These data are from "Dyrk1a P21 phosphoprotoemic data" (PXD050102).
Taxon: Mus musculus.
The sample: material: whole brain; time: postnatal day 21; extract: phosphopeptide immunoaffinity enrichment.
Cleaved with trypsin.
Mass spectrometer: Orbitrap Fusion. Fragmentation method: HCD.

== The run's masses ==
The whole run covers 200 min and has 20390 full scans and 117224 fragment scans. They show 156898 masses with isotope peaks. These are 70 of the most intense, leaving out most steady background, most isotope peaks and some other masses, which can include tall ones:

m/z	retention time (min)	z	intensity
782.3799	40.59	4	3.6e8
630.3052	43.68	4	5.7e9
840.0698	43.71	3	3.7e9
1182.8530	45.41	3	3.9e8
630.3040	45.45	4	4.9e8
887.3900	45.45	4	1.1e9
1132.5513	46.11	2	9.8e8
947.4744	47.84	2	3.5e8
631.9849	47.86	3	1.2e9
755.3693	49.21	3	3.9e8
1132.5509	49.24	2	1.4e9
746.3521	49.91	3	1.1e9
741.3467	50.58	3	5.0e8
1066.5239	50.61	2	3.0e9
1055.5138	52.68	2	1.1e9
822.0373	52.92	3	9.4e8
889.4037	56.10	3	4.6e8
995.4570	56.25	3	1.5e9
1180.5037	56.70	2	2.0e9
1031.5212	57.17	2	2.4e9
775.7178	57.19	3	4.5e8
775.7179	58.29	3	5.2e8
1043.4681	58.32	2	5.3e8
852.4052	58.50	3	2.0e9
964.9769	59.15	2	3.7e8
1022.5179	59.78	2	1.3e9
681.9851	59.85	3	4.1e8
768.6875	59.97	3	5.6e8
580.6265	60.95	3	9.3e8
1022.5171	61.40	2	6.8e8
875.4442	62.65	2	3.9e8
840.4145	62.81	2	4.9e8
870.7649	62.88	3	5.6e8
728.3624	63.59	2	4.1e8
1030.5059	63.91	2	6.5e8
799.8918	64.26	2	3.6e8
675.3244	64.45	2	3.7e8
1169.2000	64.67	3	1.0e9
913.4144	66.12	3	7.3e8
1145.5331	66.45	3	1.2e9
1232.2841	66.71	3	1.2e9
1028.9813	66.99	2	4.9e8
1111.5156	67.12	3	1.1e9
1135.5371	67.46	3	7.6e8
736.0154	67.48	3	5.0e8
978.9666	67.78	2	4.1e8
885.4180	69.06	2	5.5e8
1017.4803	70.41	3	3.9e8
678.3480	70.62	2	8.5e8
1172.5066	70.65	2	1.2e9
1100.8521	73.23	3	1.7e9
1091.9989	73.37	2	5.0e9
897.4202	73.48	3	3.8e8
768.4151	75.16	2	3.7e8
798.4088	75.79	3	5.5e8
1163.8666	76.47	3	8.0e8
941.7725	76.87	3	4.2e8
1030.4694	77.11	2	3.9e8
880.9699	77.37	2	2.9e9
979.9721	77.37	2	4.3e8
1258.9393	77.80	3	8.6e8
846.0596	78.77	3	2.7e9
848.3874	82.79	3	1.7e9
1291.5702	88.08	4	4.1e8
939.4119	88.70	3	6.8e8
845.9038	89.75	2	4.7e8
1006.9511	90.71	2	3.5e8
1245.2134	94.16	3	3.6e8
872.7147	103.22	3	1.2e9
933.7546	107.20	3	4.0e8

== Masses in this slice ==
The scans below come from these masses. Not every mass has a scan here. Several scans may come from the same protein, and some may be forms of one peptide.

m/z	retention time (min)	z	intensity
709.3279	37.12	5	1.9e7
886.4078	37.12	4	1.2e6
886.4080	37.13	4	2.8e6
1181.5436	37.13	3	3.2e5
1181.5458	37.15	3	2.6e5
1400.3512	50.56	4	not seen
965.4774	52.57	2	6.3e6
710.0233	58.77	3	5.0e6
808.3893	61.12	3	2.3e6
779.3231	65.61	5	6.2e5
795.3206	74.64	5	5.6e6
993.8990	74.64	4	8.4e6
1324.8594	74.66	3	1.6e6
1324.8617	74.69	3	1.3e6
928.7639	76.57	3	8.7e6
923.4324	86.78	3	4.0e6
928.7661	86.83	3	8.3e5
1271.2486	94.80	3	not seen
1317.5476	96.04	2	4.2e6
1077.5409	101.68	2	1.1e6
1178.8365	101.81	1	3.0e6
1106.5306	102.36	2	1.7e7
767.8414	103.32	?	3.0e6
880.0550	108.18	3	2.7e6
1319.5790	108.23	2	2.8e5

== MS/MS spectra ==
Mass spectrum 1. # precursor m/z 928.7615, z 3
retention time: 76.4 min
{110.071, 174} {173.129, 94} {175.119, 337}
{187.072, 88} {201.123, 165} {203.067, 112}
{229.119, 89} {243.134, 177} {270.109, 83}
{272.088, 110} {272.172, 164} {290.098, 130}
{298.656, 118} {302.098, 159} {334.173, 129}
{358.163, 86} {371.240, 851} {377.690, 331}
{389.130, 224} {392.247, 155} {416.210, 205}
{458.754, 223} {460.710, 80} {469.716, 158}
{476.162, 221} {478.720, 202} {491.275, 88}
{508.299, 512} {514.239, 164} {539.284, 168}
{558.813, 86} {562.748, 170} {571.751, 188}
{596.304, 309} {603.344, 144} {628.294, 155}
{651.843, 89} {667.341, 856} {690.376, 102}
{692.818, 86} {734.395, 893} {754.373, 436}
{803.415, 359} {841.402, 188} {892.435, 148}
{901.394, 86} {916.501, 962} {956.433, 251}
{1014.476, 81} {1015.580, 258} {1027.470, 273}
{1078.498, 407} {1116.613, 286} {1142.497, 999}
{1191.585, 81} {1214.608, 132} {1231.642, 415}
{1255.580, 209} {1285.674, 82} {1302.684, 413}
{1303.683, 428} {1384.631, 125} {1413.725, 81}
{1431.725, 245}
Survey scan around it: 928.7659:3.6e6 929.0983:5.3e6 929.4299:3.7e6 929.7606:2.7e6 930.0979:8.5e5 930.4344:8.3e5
ID: (+304.21)-SM(+15.99)GASSDADLEADTVLS(+79.97)PEHPVR - 0.99
Protein: Teneurin-4 (Tenm4, Q3UHK6)
Annotated peaks: 175.119 [y1]; 371.240 [y3]; 508.299 [y4]; 734.395 [y6]; 901.394 [y7]; 1014.476 [y8]; 392.247 [b1]; 539.284 [b2]; 596.304 [b3]; 667.341 [b4]; 754.373 [b5]; 841.402 [b6]; 956.433 [b7]; 1027.470 [b8]; 1142.497 [b9]; 1255.580 [b10]; 1384.631 [b11]; 491.275 [y4-NH3]; 803.415 [y7-H3PO4]; 916.501 [y8-H3PO4]; 458.754 [y8-H3PO4++]; 1116.613 [y10-H3PO4]; 558.813 [y10-H3PO4++]; 1231.642 [y11-H3PO4]; 1302.684 [y12-H3PO4]; 651.843 [y12-H3PO4++]; 1431.725 [y13-H3PO4]; 603.344 [b4-CH4SO]; 690.376 [b5-CH4SO]; 892.435 [b7-CH4SO]; 1078.498 [b9-CH4SO]; 1191.585 [b10-CH4SO]; 173.129 [int. TV-CO]; 187.072 [int. DA]; 201.123 [int. TV]; 203.067 [int. SD]; 229.119 [int. DL]; 243.134 [int. LE]; 272.088 [int. SSD-H2O]; 290.098 [int. SSD]; 302.098 [int. DAD]; 358.163 [int. DLE]; 389.130 [int. SDAD]; 110.071 [immonium H]; 1303.683 [y12-H3PO4 isotope]

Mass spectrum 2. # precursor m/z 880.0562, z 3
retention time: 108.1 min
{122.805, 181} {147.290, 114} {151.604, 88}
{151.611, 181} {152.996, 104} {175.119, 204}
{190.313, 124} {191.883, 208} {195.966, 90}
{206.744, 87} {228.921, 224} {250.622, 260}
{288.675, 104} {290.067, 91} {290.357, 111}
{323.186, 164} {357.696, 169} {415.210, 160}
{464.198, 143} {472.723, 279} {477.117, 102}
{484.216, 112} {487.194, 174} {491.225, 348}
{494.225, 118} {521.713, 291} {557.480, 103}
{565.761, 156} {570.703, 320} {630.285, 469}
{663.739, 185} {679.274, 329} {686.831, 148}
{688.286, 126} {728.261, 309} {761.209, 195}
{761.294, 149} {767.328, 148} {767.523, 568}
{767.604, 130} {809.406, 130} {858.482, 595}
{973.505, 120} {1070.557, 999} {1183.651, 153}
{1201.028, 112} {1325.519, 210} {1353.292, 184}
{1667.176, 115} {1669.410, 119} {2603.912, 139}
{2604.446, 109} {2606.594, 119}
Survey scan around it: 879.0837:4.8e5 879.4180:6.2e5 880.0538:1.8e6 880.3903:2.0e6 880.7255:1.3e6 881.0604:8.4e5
ID: (+304.21)-RDS(+79.97)S(+79.97)DDWEIPDGQITVGQR - 0.99
Protein: Isoform 1 of Serine/threonine-protein kinase B-raf (Braf, P28028-1) (or a close relative)
Annotated peaks: 175.119 [y1]; 858.482 [y8]; 973.505 [y9]; 1070.557 [y10]; 1183.651 [y11]; 288.675 [b2++]; 570.703 [b6++]; 663.739 [b7++]; 728.261 [b8++]; 323.186 [b3-H3PO4++]; 464.198 [b5-H3PO4++]; 521.713 [b6-H3PO4++]; 679.274 [b8-H3PO4++]

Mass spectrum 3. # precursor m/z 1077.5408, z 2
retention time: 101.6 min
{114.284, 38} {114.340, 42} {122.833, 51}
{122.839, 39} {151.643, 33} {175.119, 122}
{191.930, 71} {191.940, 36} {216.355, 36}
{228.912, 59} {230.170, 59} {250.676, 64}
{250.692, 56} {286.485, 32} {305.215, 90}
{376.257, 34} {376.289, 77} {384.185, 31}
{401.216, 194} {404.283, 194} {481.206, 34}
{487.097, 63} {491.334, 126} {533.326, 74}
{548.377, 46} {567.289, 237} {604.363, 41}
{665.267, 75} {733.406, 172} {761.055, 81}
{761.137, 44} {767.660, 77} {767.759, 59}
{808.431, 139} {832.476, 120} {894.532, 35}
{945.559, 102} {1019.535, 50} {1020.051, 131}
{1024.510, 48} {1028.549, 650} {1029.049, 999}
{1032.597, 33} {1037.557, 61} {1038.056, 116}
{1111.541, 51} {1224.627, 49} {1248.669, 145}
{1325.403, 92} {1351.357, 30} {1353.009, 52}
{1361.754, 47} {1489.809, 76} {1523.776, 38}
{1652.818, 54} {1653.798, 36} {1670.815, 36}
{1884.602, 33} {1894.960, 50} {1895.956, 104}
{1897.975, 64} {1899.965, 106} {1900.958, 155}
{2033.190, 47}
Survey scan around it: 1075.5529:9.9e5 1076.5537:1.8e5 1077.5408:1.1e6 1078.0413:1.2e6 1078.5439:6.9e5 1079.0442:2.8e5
ID: (+304.21)-VEAEVLSTDIQPS(+79.97)PER - 0.99
Protein: Lysine-specific demethylase 5A (Kdm5a, Q3UXZ9)
Annotated peaks: 175.119 [y1]; 401.216 [y3]; 665.267 [y5]; 404.283 [b1]; 533.326 [b2]; 604.363 [b3]; 733.406 [b4]; 832.476 [b5]; 945.559 [b6]; 1032.597 [b7]; 1248.669 [b9]; 1361.754 [b10]; 1489.809 [b11]; 384.185 [y3-NH3]; 567.289 [y5-H3PO4]; 808.431 [y7-H3PO4]; 1024.510 [y9-H3PO4]; 1111.541 [y10-H3PO4]; 1224.627 [y11-H3PO4]; 1523.776 [y14-H3PO4]; 1652.818 [y15-H3PO4]; 376.289 [a1]; 1028.549 [precursor-H3PO4++]; 305.215 [cleaved tag]; 1029.049 [precursor-H3PO4++ isotope]

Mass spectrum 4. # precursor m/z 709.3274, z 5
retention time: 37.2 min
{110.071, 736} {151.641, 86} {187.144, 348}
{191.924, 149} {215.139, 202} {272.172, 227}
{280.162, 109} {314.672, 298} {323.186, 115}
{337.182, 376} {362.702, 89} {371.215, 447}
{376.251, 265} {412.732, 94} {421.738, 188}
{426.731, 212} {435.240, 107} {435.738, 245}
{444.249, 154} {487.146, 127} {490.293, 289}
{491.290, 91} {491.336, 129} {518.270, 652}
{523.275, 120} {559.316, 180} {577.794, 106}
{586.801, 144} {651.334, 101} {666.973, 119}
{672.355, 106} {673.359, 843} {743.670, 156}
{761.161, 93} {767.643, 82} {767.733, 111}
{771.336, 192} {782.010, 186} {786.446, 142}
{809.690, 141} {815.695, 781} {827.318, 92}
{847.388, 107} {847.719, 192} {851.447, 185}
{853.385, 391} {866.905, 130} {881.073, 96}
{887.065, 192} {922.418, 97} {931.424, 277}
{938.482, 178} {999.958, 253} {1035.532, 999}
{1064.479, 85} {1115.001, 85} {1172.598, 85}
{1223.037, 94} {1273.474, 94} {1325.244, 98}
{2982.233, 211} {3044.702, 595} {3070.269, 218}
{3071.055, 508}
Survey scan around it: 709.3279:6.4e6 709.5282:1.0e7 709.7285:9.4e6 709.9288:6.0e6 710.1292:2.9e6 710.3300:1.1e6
ID: (+304.21)-ANS(+79.97)NLTLTDTEHENTETDHPSSLQNHPR - 0.99
Protein: Teneurin-4 (Tenm4, Q3UHK6)
Annotated peaks: 272.172 [y2]; 523.275 [y4]; 651.334 [y5]; 851.447 [y7]; 938.482 [y8]; 1035.532 [y9]; 518.270 [y9++]; 1172.598 [y10]; 586.801 [y10++]; 866.905 [y15++]; 931.424 [y16++]; 999.958 [y17++]; 666.973 [y17+++]; 1064.479 [y18++]; 1115.001 [y19++]; 743.670 [y19+++]; 782.010 [y20+++]; 1223.037 [y21++]; 815.695 [y21+++]; 853.385 [y22+++]; 887.065 [y23+++]; 376.251 [b1]; 490.293 [b2]; 771.336 [b4]; 577.794 [y10-H2O++]; 922.418 [y16-H2O++]; 559.316 [b3-H3PO4]; 673.359 [b4-H3PO4]; 786.446 [b5-H3PO4]; 187.144 [int. LT-CO]; 215.139 [int. LT]; 110.071 [immonium H]

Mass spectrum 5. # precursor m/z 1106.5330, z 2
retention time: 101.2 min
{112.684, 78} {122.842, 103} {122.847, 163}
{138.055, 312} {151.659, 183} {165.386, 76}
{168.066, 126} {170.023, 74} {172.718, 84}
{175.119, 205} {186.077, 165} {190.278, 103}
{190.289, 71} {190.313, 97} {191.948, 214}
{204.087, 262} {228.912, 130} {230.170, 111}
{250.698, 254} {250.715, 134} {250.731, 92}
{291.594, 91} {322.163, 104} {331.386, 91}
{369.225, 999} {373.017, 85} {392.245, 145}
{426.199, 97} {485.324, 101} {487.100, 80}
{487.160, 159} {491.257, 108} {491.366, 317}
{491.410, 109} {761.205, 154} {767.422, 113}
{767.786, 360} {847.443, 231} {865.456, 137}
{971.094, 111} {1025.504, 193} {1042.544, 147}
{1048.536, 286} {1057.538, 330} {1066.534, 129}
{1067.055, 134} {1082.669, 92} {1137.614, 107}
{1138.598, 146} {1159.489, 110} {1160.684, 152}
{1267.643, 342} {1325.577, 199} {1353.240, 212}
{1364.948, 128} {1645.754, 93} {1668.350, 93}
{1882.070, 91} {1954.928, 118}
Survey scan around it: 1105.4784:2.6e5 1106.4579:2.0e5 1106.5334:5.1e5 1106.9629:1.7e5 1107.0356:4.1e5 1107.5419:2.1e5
ID: (+304.21)-SFEVEEIEPPNST(+79.97)PPR - 0.75; else (+304.21)-SFEVEEIEPPNS(+79.97)TPPR - 0.15
Protein: Septin-9 (Septin9, Q80UG5)
Annotated peaks, assuming the first: 175.119 [y1]; 369.225 [y3]; 392.245 [b1]; 767.422 [b4]; 1025.504 [b6]; 1138.598 [b7]; 1267.643 [b8]; 847.443 [y8-H3PO4]; 1057.538 [precursor-H3PO4++]

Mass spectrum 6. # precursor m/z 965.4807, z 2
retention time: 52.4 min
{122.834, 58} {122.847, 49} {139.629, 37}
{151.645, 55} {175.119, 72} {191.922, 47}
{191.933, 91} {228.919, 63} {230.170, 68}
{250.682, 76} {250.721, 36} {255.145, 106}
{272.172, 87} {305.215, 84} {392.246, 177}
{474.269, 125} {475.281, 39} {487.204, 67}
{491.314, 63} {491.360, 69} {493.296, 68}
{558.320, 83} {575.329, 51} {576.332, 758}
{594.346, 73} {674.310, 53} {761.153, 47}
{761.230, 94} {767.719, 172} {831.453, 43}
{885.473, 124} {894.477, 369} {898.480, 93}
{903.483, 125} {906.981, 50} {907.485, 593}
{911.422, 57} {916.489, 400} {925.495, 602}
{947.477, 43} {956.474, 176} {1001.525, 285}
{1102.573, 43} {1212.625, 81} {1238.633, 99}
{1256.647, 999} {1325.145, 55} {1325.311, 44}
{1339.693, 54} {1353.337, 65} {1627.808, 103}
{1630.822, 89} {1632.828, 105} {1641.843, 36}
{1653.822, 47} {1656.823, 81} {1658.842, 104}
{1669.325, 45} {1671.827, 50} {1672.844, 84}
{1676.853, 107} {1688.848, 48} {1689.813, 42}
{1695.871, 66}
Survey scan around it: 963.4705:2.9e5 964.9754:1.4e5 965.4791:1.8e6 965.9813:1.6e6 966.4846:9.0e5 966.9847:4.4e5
ID: (+304.21)-STT(+79.97)PGTPSTIETTPR - 0.98
Protein: Protein CBFA2T1 (Runx1t1, Q61909)
Annotated peaks: 175.119 [y1]; 272.172 [y2]; 474.269 [y4]; 1001.525 [y9]; 1102.573 [y10]; 1256.647 [y12]; 392.246 [b1]; 493.296 [b2]; 674.310 [b3]; 255.145 [y2-NH3]; 1238.633 [y12-H2O]; 1339.693 [y13-H3PO4]; 475.281 [b2-H2O]; 576.332 [b3-H3PO4]; 831.453 [b6-H3PO4]; 911.422 [b6-H2O]; 916.489 [precursor-H3PO4++]; 956.474 [precursor-H2O++]; 305.215 [cleaved tag]

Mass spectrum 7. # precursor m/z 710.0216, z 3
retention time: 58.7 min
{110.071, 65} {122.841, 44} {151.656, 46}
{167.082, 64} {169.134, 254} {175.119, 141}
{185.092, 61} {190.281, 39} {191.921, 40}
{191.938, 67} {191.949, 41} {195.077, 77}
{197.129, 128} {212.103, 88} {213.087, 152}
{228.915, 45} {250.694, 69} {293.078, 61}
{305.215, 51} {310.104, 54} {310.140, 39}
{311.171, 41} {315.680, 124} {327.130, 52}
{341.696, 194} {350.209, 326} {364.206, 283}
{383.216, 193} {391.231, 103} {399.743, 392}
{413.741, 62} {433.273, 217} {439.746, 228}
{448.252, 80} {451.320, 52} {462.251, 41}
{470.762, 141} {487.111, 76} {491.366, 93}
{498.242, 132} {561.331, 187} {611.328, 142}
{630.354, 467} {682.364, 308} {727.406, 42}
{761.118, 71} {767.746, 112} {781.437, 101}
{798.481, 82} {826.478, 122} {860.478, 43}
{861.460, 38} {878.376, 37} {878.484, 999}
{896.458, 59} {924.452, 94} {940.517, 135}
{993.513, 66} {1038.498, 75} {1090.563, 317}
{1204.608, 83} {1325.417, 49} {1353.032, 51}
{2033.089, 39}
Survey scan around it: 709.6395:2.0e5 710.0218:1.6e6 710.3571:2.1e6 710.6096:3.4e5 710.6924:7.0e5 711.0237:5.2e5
ID: (+304.21)-QQS(+79.97)PVNPDPVALDAHR - 0.99
Protein: Protein CBFA2T1 (Runx1t1, Q61909)
Annotated peaks: 175.119 [y1]; 383.216 [y3]; 498.242 [y4]; 611.328 [y5]; 682.364 [y6]; 781.437 [y7]; 878.484 [y8]; 439.746 [y8++]; 993.513 [y9]; 1090.563 [y10]; 1204.608 [y11]; 433.273 [b1]; 561.331 [b2]; 924.452 [b5]; 1038.498 [b6]; 860.478 [y8-H2O]; 861.460 [y8-NH3]; 630.354 [b3-H3PO4]; 727.406 [b4-H3PO4]; 826.478 [b5-H3PO4]; 940.517 [b6-H3PO4]; 896.458 [a5]; 169.134 [int. PV-CO]; 185.092 [int. PD-CO]; 197.129 [int. PV]; 212.103 [int. NP]; 213.087 [int. PD]; 310.140 [int. PDP]; 311.171 [int. PVN]; 327.130 [int. NPD]; 110.071 [immonium H]; 305.215 [cleaved tag]

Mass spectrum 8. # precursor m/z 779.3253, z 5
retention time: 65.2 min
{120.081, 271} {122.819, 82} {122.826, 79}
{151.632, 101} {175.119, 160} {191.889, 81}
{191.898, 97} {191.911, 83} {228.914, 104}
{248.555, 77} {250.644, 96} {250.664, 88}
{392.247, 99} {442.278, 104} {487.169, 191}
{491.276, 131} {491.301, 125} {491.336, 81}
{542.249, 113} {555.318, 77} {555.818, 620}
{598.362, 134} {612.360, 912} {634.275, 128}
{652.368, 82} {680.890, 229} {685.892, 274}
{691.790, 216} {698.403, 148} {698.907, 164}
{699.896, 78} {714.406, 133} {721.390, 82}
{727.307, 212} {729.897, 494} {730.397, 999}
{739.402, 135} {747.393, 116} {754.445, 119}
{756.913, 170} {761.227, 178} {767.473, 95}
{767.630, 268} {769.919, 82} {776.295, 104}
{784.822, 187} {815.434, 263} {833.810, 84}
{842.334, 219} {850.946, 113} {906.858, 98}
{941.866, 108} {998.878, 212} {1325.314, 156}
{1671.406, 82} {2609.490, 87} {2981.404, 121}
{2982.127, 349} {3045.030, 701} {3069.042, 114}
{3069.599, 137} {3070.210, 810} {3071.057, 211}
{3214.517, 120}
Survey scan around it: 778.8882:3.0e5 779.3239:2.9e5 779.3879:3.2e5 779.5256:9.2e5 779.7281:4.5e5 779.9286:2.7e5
ID: (+304.21)-DK(+304.21)EEIFGSDADS(+79.97)EDDADS(+79.97)DDEDRGQAHR - 0.95
Protein: RNA polymerase II-associated factor 1 homolog (Paf1, Q8K2T8)
Annotated peaks: 175.119 [y1]; 542.249 [y9++]; 776.295 [y13++]; 833.810 [y14++]; 491.301 [b3++]; 555.818 [b4++]; 612.360 [b5++]; 685.892 [b6++]; 714.406 [b7++]; 815.434 [b9++]; 850.946 [b10++]; 634.275 [y11-H3PO4++]; 691.790 [y12-H3PO4++]; 727.307 [y13-H3PO4++]; 784.822 [y14-H3PO4++]; 842.334 [y15-H3PO4++]; 906.858 [y16-H3PO4++]; 392.247 [a1]; 120.081 [immonium F]

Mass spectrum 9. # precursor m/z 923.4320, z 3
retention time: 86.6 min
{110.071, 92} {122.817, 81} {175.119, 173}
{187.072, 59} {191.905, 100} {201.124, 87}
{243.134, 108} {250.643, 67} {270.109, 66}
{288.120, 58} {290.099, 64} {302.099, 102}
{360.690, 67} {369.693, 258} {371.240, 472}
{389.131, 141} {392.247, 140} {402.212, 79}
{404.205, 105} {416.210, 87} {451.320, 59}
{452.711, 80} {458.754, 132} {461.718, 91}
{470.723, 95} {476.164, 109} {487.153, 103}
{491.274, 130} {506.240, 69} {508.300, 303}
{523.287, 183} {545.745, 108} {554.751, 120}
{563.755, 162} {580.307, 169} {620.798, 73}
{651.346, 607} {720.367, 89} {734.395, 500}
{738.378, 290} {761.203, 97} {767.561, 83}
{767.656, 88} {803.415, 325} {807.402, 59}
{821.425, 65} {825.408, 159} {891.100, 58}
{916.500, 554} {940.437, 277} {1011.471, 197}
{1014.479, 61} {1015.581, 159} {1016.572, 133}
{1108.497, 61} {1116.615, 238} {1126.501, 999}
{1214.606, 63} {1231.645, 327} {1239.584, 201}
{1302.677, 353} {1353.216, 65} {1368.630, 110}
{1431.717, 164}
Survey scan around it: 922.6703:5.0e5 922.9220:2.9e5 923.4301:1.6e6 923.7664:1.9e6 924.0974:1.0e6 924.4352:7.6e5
Compared with scan 1, this peptide measures about 15.99 Da lighter. The peaks in common include that scan's b1, y1, y3, y4, y6 and y8. Shifted by that mass: that scan's b2 to 523.287, b3 to 580.307, b4 to 651.346, b5 to 738.378, b6 to 825.408.
ID: (+304.21)-SMGASSDADLEADTVLS(+79.97)PEHPVR - 0.99
Protein: Teneurin-4 (Tenm4, Q3UHK6)
Annotated peaks: 175.119 [y1]; 371.240 [y3]; 508.300 [y4]; 734.395 [y6]; 1014.479 [y8]; 392.247 [b1]; 523.287 [b2]; 580.307 [b3]; 651.346 [b4]; 738.378 [b5]; 825.408 [b6]; 940.437 [b7]; 1011.471 [b8]; 1126.501 [b9]; 1239.584 [b10]; 1368.630 [b11]; 491.274 [y4-NH3]; 803.415 [y7-H3PO4]; 402.212 [y7-H3PO4++]; 916.500 [y8-H3PO4]; 458.754 [y8-H3PO4++]; 1116.615 [y10-H3PO4]; 1231.645 [y11-H3PO4]; 1302.677 [y12-H3PO4]; 1431.717 [y13-H3PO4]; 720.367 [b5-H2O]; 807.402 [b6-H2O]; 1108.497 [b9-H2O]; 187.072 [int. DA]; 201.124 [int. TV]; 243.134 [int. LE]; 270.109 [int. ADT-H2O]; 288.120 [int. ADT]; 290.099 [int. SSD]; 302.099 [int. DAD]; 389.131 [int. SDAD]; 110.071 [immonium H]

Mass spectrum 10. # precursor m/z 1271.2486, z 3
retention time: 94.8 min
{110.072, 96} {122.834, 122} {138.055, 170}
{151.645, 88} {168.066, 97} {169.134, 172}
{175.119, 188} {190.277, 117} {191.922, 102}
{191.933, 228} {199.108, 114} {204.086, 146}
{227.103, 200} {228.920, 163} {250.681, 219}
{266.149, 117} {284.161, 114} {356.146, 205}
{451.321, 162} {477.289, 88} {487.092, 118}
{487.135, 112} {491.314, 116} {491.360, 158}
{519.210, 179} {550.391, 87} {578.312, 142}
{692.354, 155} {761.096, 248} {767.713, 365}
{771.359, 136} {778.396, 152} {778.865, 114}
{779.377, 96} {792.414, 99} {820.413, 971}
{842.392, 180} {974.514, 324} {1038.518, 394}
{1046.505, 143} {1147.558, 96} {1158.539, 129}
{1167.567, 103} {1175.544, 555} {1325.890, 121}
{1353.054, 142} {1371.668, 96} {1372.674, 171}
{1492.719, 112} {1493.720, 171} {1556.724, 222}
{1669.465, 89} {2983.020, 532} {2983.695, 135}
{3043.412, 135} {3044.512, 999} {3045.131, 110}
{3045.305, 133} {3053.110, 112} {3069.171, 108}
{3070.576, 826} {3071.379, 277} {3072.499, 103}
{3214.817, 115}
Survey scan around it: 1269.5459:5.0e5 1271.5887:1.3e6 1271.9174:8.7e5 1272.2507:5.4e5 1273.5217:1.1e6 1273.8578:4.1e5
ID: (+304.21)-GTDNQPEEPVS(+79.97)LSSTLSEPEYEPVAASGPM(+15.99)HR - 0.20; else (+304.21)-GTDNQPEEPVSLS(+79.97)STLSEPEYEPVAASGPM(+15.99)HR - 0.20; else (+304.21)-GTDNQPEEPVSLSS(+79.97)TLSEPEYEPVAASGPM(+15.99)HR - 0.20; else (+304.21)-GTDNQPEEPVSLSSTLS(+79.97)EPEYEPVAASGPM(+15.99)HR - 0.20; else none of these - 0.20
Protein: Non-homologous end-joining factor 1 (Nhej1, Q3KNJ2), if the peptide is right
Annotated peaks, assuming the first: 175.119 [y1]; 771.359 [y7]; 842.392 [y8]; 1038.518 [y10]; 1167.567 [y11]; 1556.724 [y14]; 778.865 [y14++]; 578.312 [b3]; 692.354 [b4]; 820.413 [b5]; 1046.505 [b7]; 1175.544 [b8]; 1371.668 [b10]; 778.396 [y8-CH4SO]; 974.514 [y10-CH4SO]; 1492.719 [y14-CH4SO]; 1158.539 [b8-NH3]; 792.414 [a5]; 1147.558 [a8]; 356.146 [int. PEE]; 519.210 [int. EPEY]; 110.072 [immonium H]; 1493.720 [y14-CH4SO isotope]

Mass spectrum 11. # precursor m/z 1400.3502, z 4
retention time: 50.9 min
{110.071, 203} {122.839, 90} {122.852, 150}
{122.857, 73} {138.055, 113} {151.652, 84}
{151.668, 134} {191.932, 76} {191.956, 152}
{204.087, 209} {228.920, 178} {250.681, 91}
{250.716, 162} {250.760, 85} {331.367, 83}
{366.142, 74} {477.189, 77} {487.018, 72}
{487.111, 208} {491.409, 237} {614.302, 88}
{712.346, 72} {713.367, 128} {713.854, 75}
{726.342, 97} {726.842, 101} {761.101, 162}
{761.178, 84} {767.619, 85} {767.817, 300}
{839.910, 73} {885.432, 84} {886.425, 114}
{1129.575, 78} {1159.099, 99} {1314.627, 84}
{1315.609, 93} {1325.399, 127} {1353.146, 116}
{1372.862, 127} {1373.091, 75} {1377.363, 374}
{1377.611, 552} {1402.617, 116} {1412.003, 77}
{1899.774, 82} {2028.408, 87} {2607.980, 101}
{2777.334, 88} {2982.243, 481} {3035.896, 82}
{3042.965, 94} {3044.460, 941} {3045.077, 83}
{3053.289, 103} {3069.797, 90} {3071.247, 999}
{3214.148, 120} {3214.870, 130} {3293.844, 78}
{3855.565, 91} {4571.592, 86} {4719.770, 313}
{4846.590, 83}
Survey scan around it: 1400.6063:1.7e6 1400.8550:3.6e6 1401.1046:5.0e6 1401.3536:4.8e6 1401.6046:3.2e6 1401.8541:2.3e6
ID: unknown

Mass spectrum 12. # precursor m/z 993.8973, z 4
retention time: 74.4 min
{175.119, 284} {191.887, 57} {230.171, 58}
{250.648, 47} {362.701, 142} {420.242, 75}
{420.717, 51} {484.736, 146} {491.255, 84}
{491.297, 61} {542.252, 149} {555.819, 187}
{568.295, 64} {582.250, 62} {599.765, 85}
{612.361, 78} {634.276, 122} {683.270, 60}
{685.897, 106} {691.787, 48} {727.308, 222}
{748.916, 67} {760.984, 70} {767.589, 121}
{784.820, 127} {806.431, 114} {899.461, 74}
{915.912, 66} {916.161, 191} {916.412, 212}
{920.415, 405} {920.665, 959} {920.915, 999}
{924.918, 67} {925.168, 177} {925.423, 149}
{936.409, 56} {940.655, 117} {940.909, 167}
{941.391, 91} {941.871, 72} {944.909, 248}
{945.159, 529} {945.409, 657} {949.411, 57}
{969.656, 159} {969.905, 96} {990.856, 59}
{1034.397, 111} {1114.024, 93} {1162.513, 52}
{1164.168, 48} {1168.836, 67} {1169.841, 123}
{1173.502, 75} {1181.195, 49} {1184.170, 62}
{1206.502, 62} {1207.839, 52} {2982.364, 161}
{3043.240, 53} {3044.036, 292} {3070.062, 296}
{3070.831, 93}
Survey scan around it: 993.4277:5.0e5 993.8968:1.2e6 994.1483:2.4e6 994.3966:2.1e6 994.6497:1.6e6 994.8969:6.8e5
Compared with scan 8, this peptide measures about 79.97 Da heavier. The peaks in common include that scan's b3++, b4++, b5++, b6++, y1 and y9++.
ID: (+304.21)-DK(+304.21)EEIFGS(+79.97)DADS(+79.97)EDDADS(+79.97)DDEDRGQAHR - 0.95
Protein: RNA polymerase II-associated factor 1 homolog (Paf1, Q8K2T8)
Annotated peaks: 175.119 [y1]; 568.295 [y5]; 362.701 [y6++]; 484.736 [y8++]; 542.252 [y9++]; 599.765 [y10++]; 683.270 [y11++]; 420.242 [b1]; 491.297 [b3++]; 555.819 [b4++]; 612.361 [b5++]; 685.897 [b6++]; 634.276 [y11-H3PO4++]; 691.787 [y12-H3PO4++]; 727.308 [y13-H3PO4++]; 784.820 [y14-H3PO4++]; 748.916 [b8-H3PO4++]; 806.431 [b9-H3PO4++]; 899.461 [b11-H3PO4++]; 1162.513 [b15-H3PO4++]

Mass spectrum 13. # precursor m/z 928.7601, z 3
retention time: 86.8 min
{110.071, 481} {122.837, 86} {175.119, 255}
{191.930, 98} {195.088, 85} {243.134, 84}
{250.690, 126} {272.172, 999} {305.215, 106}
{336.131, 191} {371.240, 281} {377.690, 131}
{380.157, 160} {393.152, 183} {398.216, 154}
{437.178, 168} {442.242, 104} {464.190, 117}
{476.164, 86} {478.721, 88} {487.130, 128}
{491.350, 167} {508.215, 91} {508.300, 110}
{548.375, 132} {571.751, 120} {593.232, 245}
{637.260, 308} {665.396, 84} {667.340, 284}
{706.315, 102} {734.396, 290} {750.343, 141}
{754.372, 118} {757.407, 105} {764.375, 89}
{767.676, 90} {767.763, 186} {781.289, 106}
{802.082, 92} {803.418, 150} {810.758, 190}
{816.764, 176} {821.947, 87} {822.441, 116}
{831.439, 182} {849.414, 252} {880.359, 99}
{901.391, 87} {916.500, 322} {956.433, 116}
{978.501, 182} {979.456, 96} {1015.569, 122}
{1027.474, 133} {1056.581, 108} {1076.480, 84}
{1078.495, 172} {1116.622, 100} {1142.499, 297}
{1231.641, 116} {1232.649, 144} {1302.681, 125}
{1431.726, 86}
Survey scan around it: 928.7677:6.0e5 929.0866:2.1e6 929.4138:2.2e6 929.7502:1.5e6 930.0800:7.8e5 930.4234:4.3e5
Same precursor as scan 1, but 10 min later. Recurring here: that scan's b7, b8, b9, y1, y3, y4, y6 and y7.
ID: (+304.21)-SM(+15.99)GASSDADLEADTVLS(+79.97)PEHPVR - 0.98
Protein: Teneurin-4 (Tenm4, Q3UHK6)
Annotated peaks: 175.119 [y1]; 371.240 [y3]; 508.300 [y4]; 734.396 [y6]; 901.391 [y7]; 667.340 [b4]; 754.372 [b5]; 956.433 [b7]; 1027.474 [b8]; 1142.499 [b9]; 803.418 [y7-H3PO4]; 916.500 [y8-H3PO4]; 1015.569 [y9-H3PO4]; 1116.622 [y10-H3PO4]; 1231.641 [y11-H3PO4]; 1302.681 [y12-H3PO4]; 1431.726 [y13-H3PO4]; 1078.495 [b9-CH4SO]; 380.157 [int. VLS(+79.97)]; 110.071 [immonium H]; 305.215 [cleaved tag]; 1232.649 [y11-H3PO4 isotope]

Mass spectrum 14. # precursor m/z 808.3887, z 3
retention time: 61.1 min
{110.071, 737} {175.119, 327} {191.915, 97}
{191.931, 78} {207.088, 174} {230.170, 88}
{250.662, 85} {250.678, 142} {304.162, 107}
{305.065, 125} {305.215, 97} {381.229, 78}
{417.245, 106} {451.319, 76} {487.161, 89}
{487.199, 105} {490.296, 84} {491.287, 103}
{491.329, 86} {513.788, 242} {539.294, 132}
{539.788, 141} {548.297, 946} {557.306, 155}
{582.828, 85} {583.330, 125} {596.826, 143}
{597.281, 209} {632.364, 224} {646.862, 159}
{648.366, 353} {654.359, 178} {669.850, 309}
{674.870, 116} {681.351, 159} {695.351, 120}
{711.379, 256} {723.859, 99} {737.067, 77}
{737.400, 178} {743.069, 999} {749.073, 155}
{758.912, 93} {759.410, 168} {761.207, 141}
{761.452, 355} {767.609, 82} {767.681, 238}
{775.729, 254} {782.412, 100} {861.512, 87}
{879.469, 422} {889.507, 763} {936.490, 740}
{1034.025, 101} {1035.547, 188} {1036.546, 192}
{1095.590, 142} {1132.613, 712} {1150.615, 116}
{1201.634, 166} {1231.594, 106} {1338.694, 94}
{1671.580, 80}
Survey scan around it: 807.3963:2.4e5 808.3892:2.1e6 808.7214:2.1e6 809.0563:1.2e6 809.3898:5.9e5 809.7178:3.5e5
ID: (+304.21)-GQGTLQHS(+79.97)PVGPAGPAS(+79.97)IER - 0.99
Protein: BetaCstF-64 variant 3 (Cstf2, B3V097)
Annotated peaks: 175.119 [y1]; 304.162 [y2]; 417.245 [y3]; 490.296 [b2]; 648.366 [b4]; 761.452 [b5]; 889.507 [b6]; 513.788 [b7++]; 597.281 [b8++]; 695.351 [b10++]; 723.859 [b11++]; 557.306 [y5-H3PO4]; 654.359 [y6-H3PO4]; 711.379 [y7-H3PO4]; 782.412 [y8-H3PO4]; 879.469 [y9-H3PO4]; 936.490 [y10-H3PO4]; 1035.547 [y11-H3PO4]; 1132.613 [y12-H3PO4]; 1095.590 [b8-H3PO4]; 548.297 [b8-H3PO4++]; 596.826 [b9-H3PO4++]; 674.870 [b11-H3PO4++]; 758.912 [b13-H3PO4++]; 861.512 [a6]; 775.729 [precursor-H3PO4+++]; 305.065 [int. HS(+79.97)]; 110.071 [immonium H]; 305.215 [cleaved tag]; 759.410 [b13-H3PO4++ isotope]; 1036.546 [y11-H3PO4 isotope]

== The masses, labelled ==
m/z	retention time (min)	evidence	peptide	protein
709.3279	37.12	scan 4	(+304.21)-ANS(+79.97)NLTLTDTEHENTETDHPSSLQNHPR	Tenm4
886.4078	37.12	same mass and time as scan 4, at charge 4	(+304.21)-ANS(+79.97)NLTLTDTEHENTETDHPSSLQNHPR	Tenm4
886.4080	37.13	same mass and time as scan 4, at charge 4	(+304.21)-ANS(+79.97)NLTLTDTEHENTETDHPSSLQNHPR	Tenm4
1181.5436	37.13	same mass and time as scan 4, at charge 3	(+304.21)-ANS(+79.97)NLTLTDTEHENTETDHPSSLQNHPR	Tenm4
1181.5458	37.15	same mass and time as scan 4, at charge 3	(+304.21)-ANS(+79.97)NLTLTDTEHENTETDHPSSLQNHPR	Tenm4
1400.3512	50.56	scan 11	unlabelled	-
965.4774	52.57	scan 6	(+304.21)-STT(+79.97)PGTPSTIETTPR	Runx1t1
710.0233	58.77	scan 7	(+304.21)-QQS(+79.97)PVNPDPVALDAHR	Runx1t1
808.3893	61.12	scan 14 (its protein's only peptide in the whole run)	(+304.21)-GQGTLQHS(+79.97)PVGPAGPAS(+79.97)IER	Cstf2 (rests on one peptide)
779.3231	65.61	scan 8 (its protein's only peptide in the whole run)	(+304.21)-DK(+304.21)EEIFGSDADS(+79.97)EDDADS(+79.97)DDEDRGQAHR	Paf1 (rests on one peptide)
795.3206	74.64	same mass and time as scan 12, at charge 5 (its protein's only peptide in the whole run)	(+304.21)-DK(+304.21)EEIFGS(+79.97)DADS(+79.97)EDDADS(+79.97)DDEDRGQAHR	Paf1 (rests on one peptide)
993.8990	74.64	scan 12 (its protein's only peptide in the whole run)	(+304.21)-DK(+304.21)EEIFGS(+79.97)DADS(+79.97)EDDADS(+79.97)DDEDRGQAHR	Paf1 (rests on one peptide)
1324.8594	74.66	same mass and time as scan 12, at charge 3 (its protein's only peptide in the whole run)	(+304.21)-DK(+304.21)EEIFGS(+79.97)DADS(+79.97)EDDADS(+79.97)DDEDRGQAHR	Paf1 (rests on one peptide)
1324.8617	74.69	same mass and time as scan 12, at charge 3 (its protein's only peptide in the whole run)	(+304.21)-DK(+304.21)EEIFGS(+79.97)DADS(+79.97)EDDADS(+79.97)DDEDRGQAHR	Paf1 (rests on one peptide)
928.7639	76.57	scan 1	(+304.21)-SM(+15.99)GASSDADLEADTVLS(+79.97)PEHPVR	Tenm4
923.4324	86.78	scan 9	(+304.21)-SMGASSDADLEADTVLS(+79.97)PEHPVR	Tenm4
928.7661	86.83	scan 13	(+304.21)-SM(+15.99)GASSDADLEADTVLS(+79.97)PEHPVR	Tenm4
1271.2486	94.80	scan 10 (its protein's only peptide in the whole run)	(+304.21)-GTDNQPEEPVS(+79.97)LSSTLSEPEYEPVAASGPM(+15.99)HR (only a guess)	Nhej1, if the peptide is right (rests on one peptide)
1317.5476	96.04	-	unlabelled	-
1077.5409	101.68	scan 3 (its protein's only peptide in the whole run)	(+304.21)-VEAEVLSTDIQPS(+79.97)PER	Kdm5a (rests on one peptide)
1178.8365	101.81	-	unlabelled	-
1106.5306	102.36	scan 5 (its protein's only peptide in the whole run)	(+304.21)-SFEVEEIEPPNST(+79.97)PPR (site uncertain)	Septin9 (rests on one peptide)
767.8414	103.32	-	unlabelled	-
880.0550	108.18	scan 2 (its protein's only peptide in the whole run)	(+304.21)-RDS(+79.97)S(+79.97)DDWEIPDGQITVGQR	Braf (or a close relative) (rests on one peptide)
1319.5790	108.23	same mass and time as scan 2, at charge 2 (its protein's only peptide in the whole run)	(+304.21)-RDS(+79.97)S(+79.97)DDWEIPDGQITVGQR	Braf (or a close relative) (rests on one peptide)

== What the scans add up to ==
- Scans 1, 4, 9 and 13: 2 peptides of Teneurin-4 (Tenm4, Q3UHK6). These scans cover residues 108-130 and 148-175 of its 2771 residues.
- Scans 6 and 7: 2 peptides of Protein CBFA2T1 (Runx1t1, Q61909). These scans cover residues 388-403 and 563-577 of its 577 residues.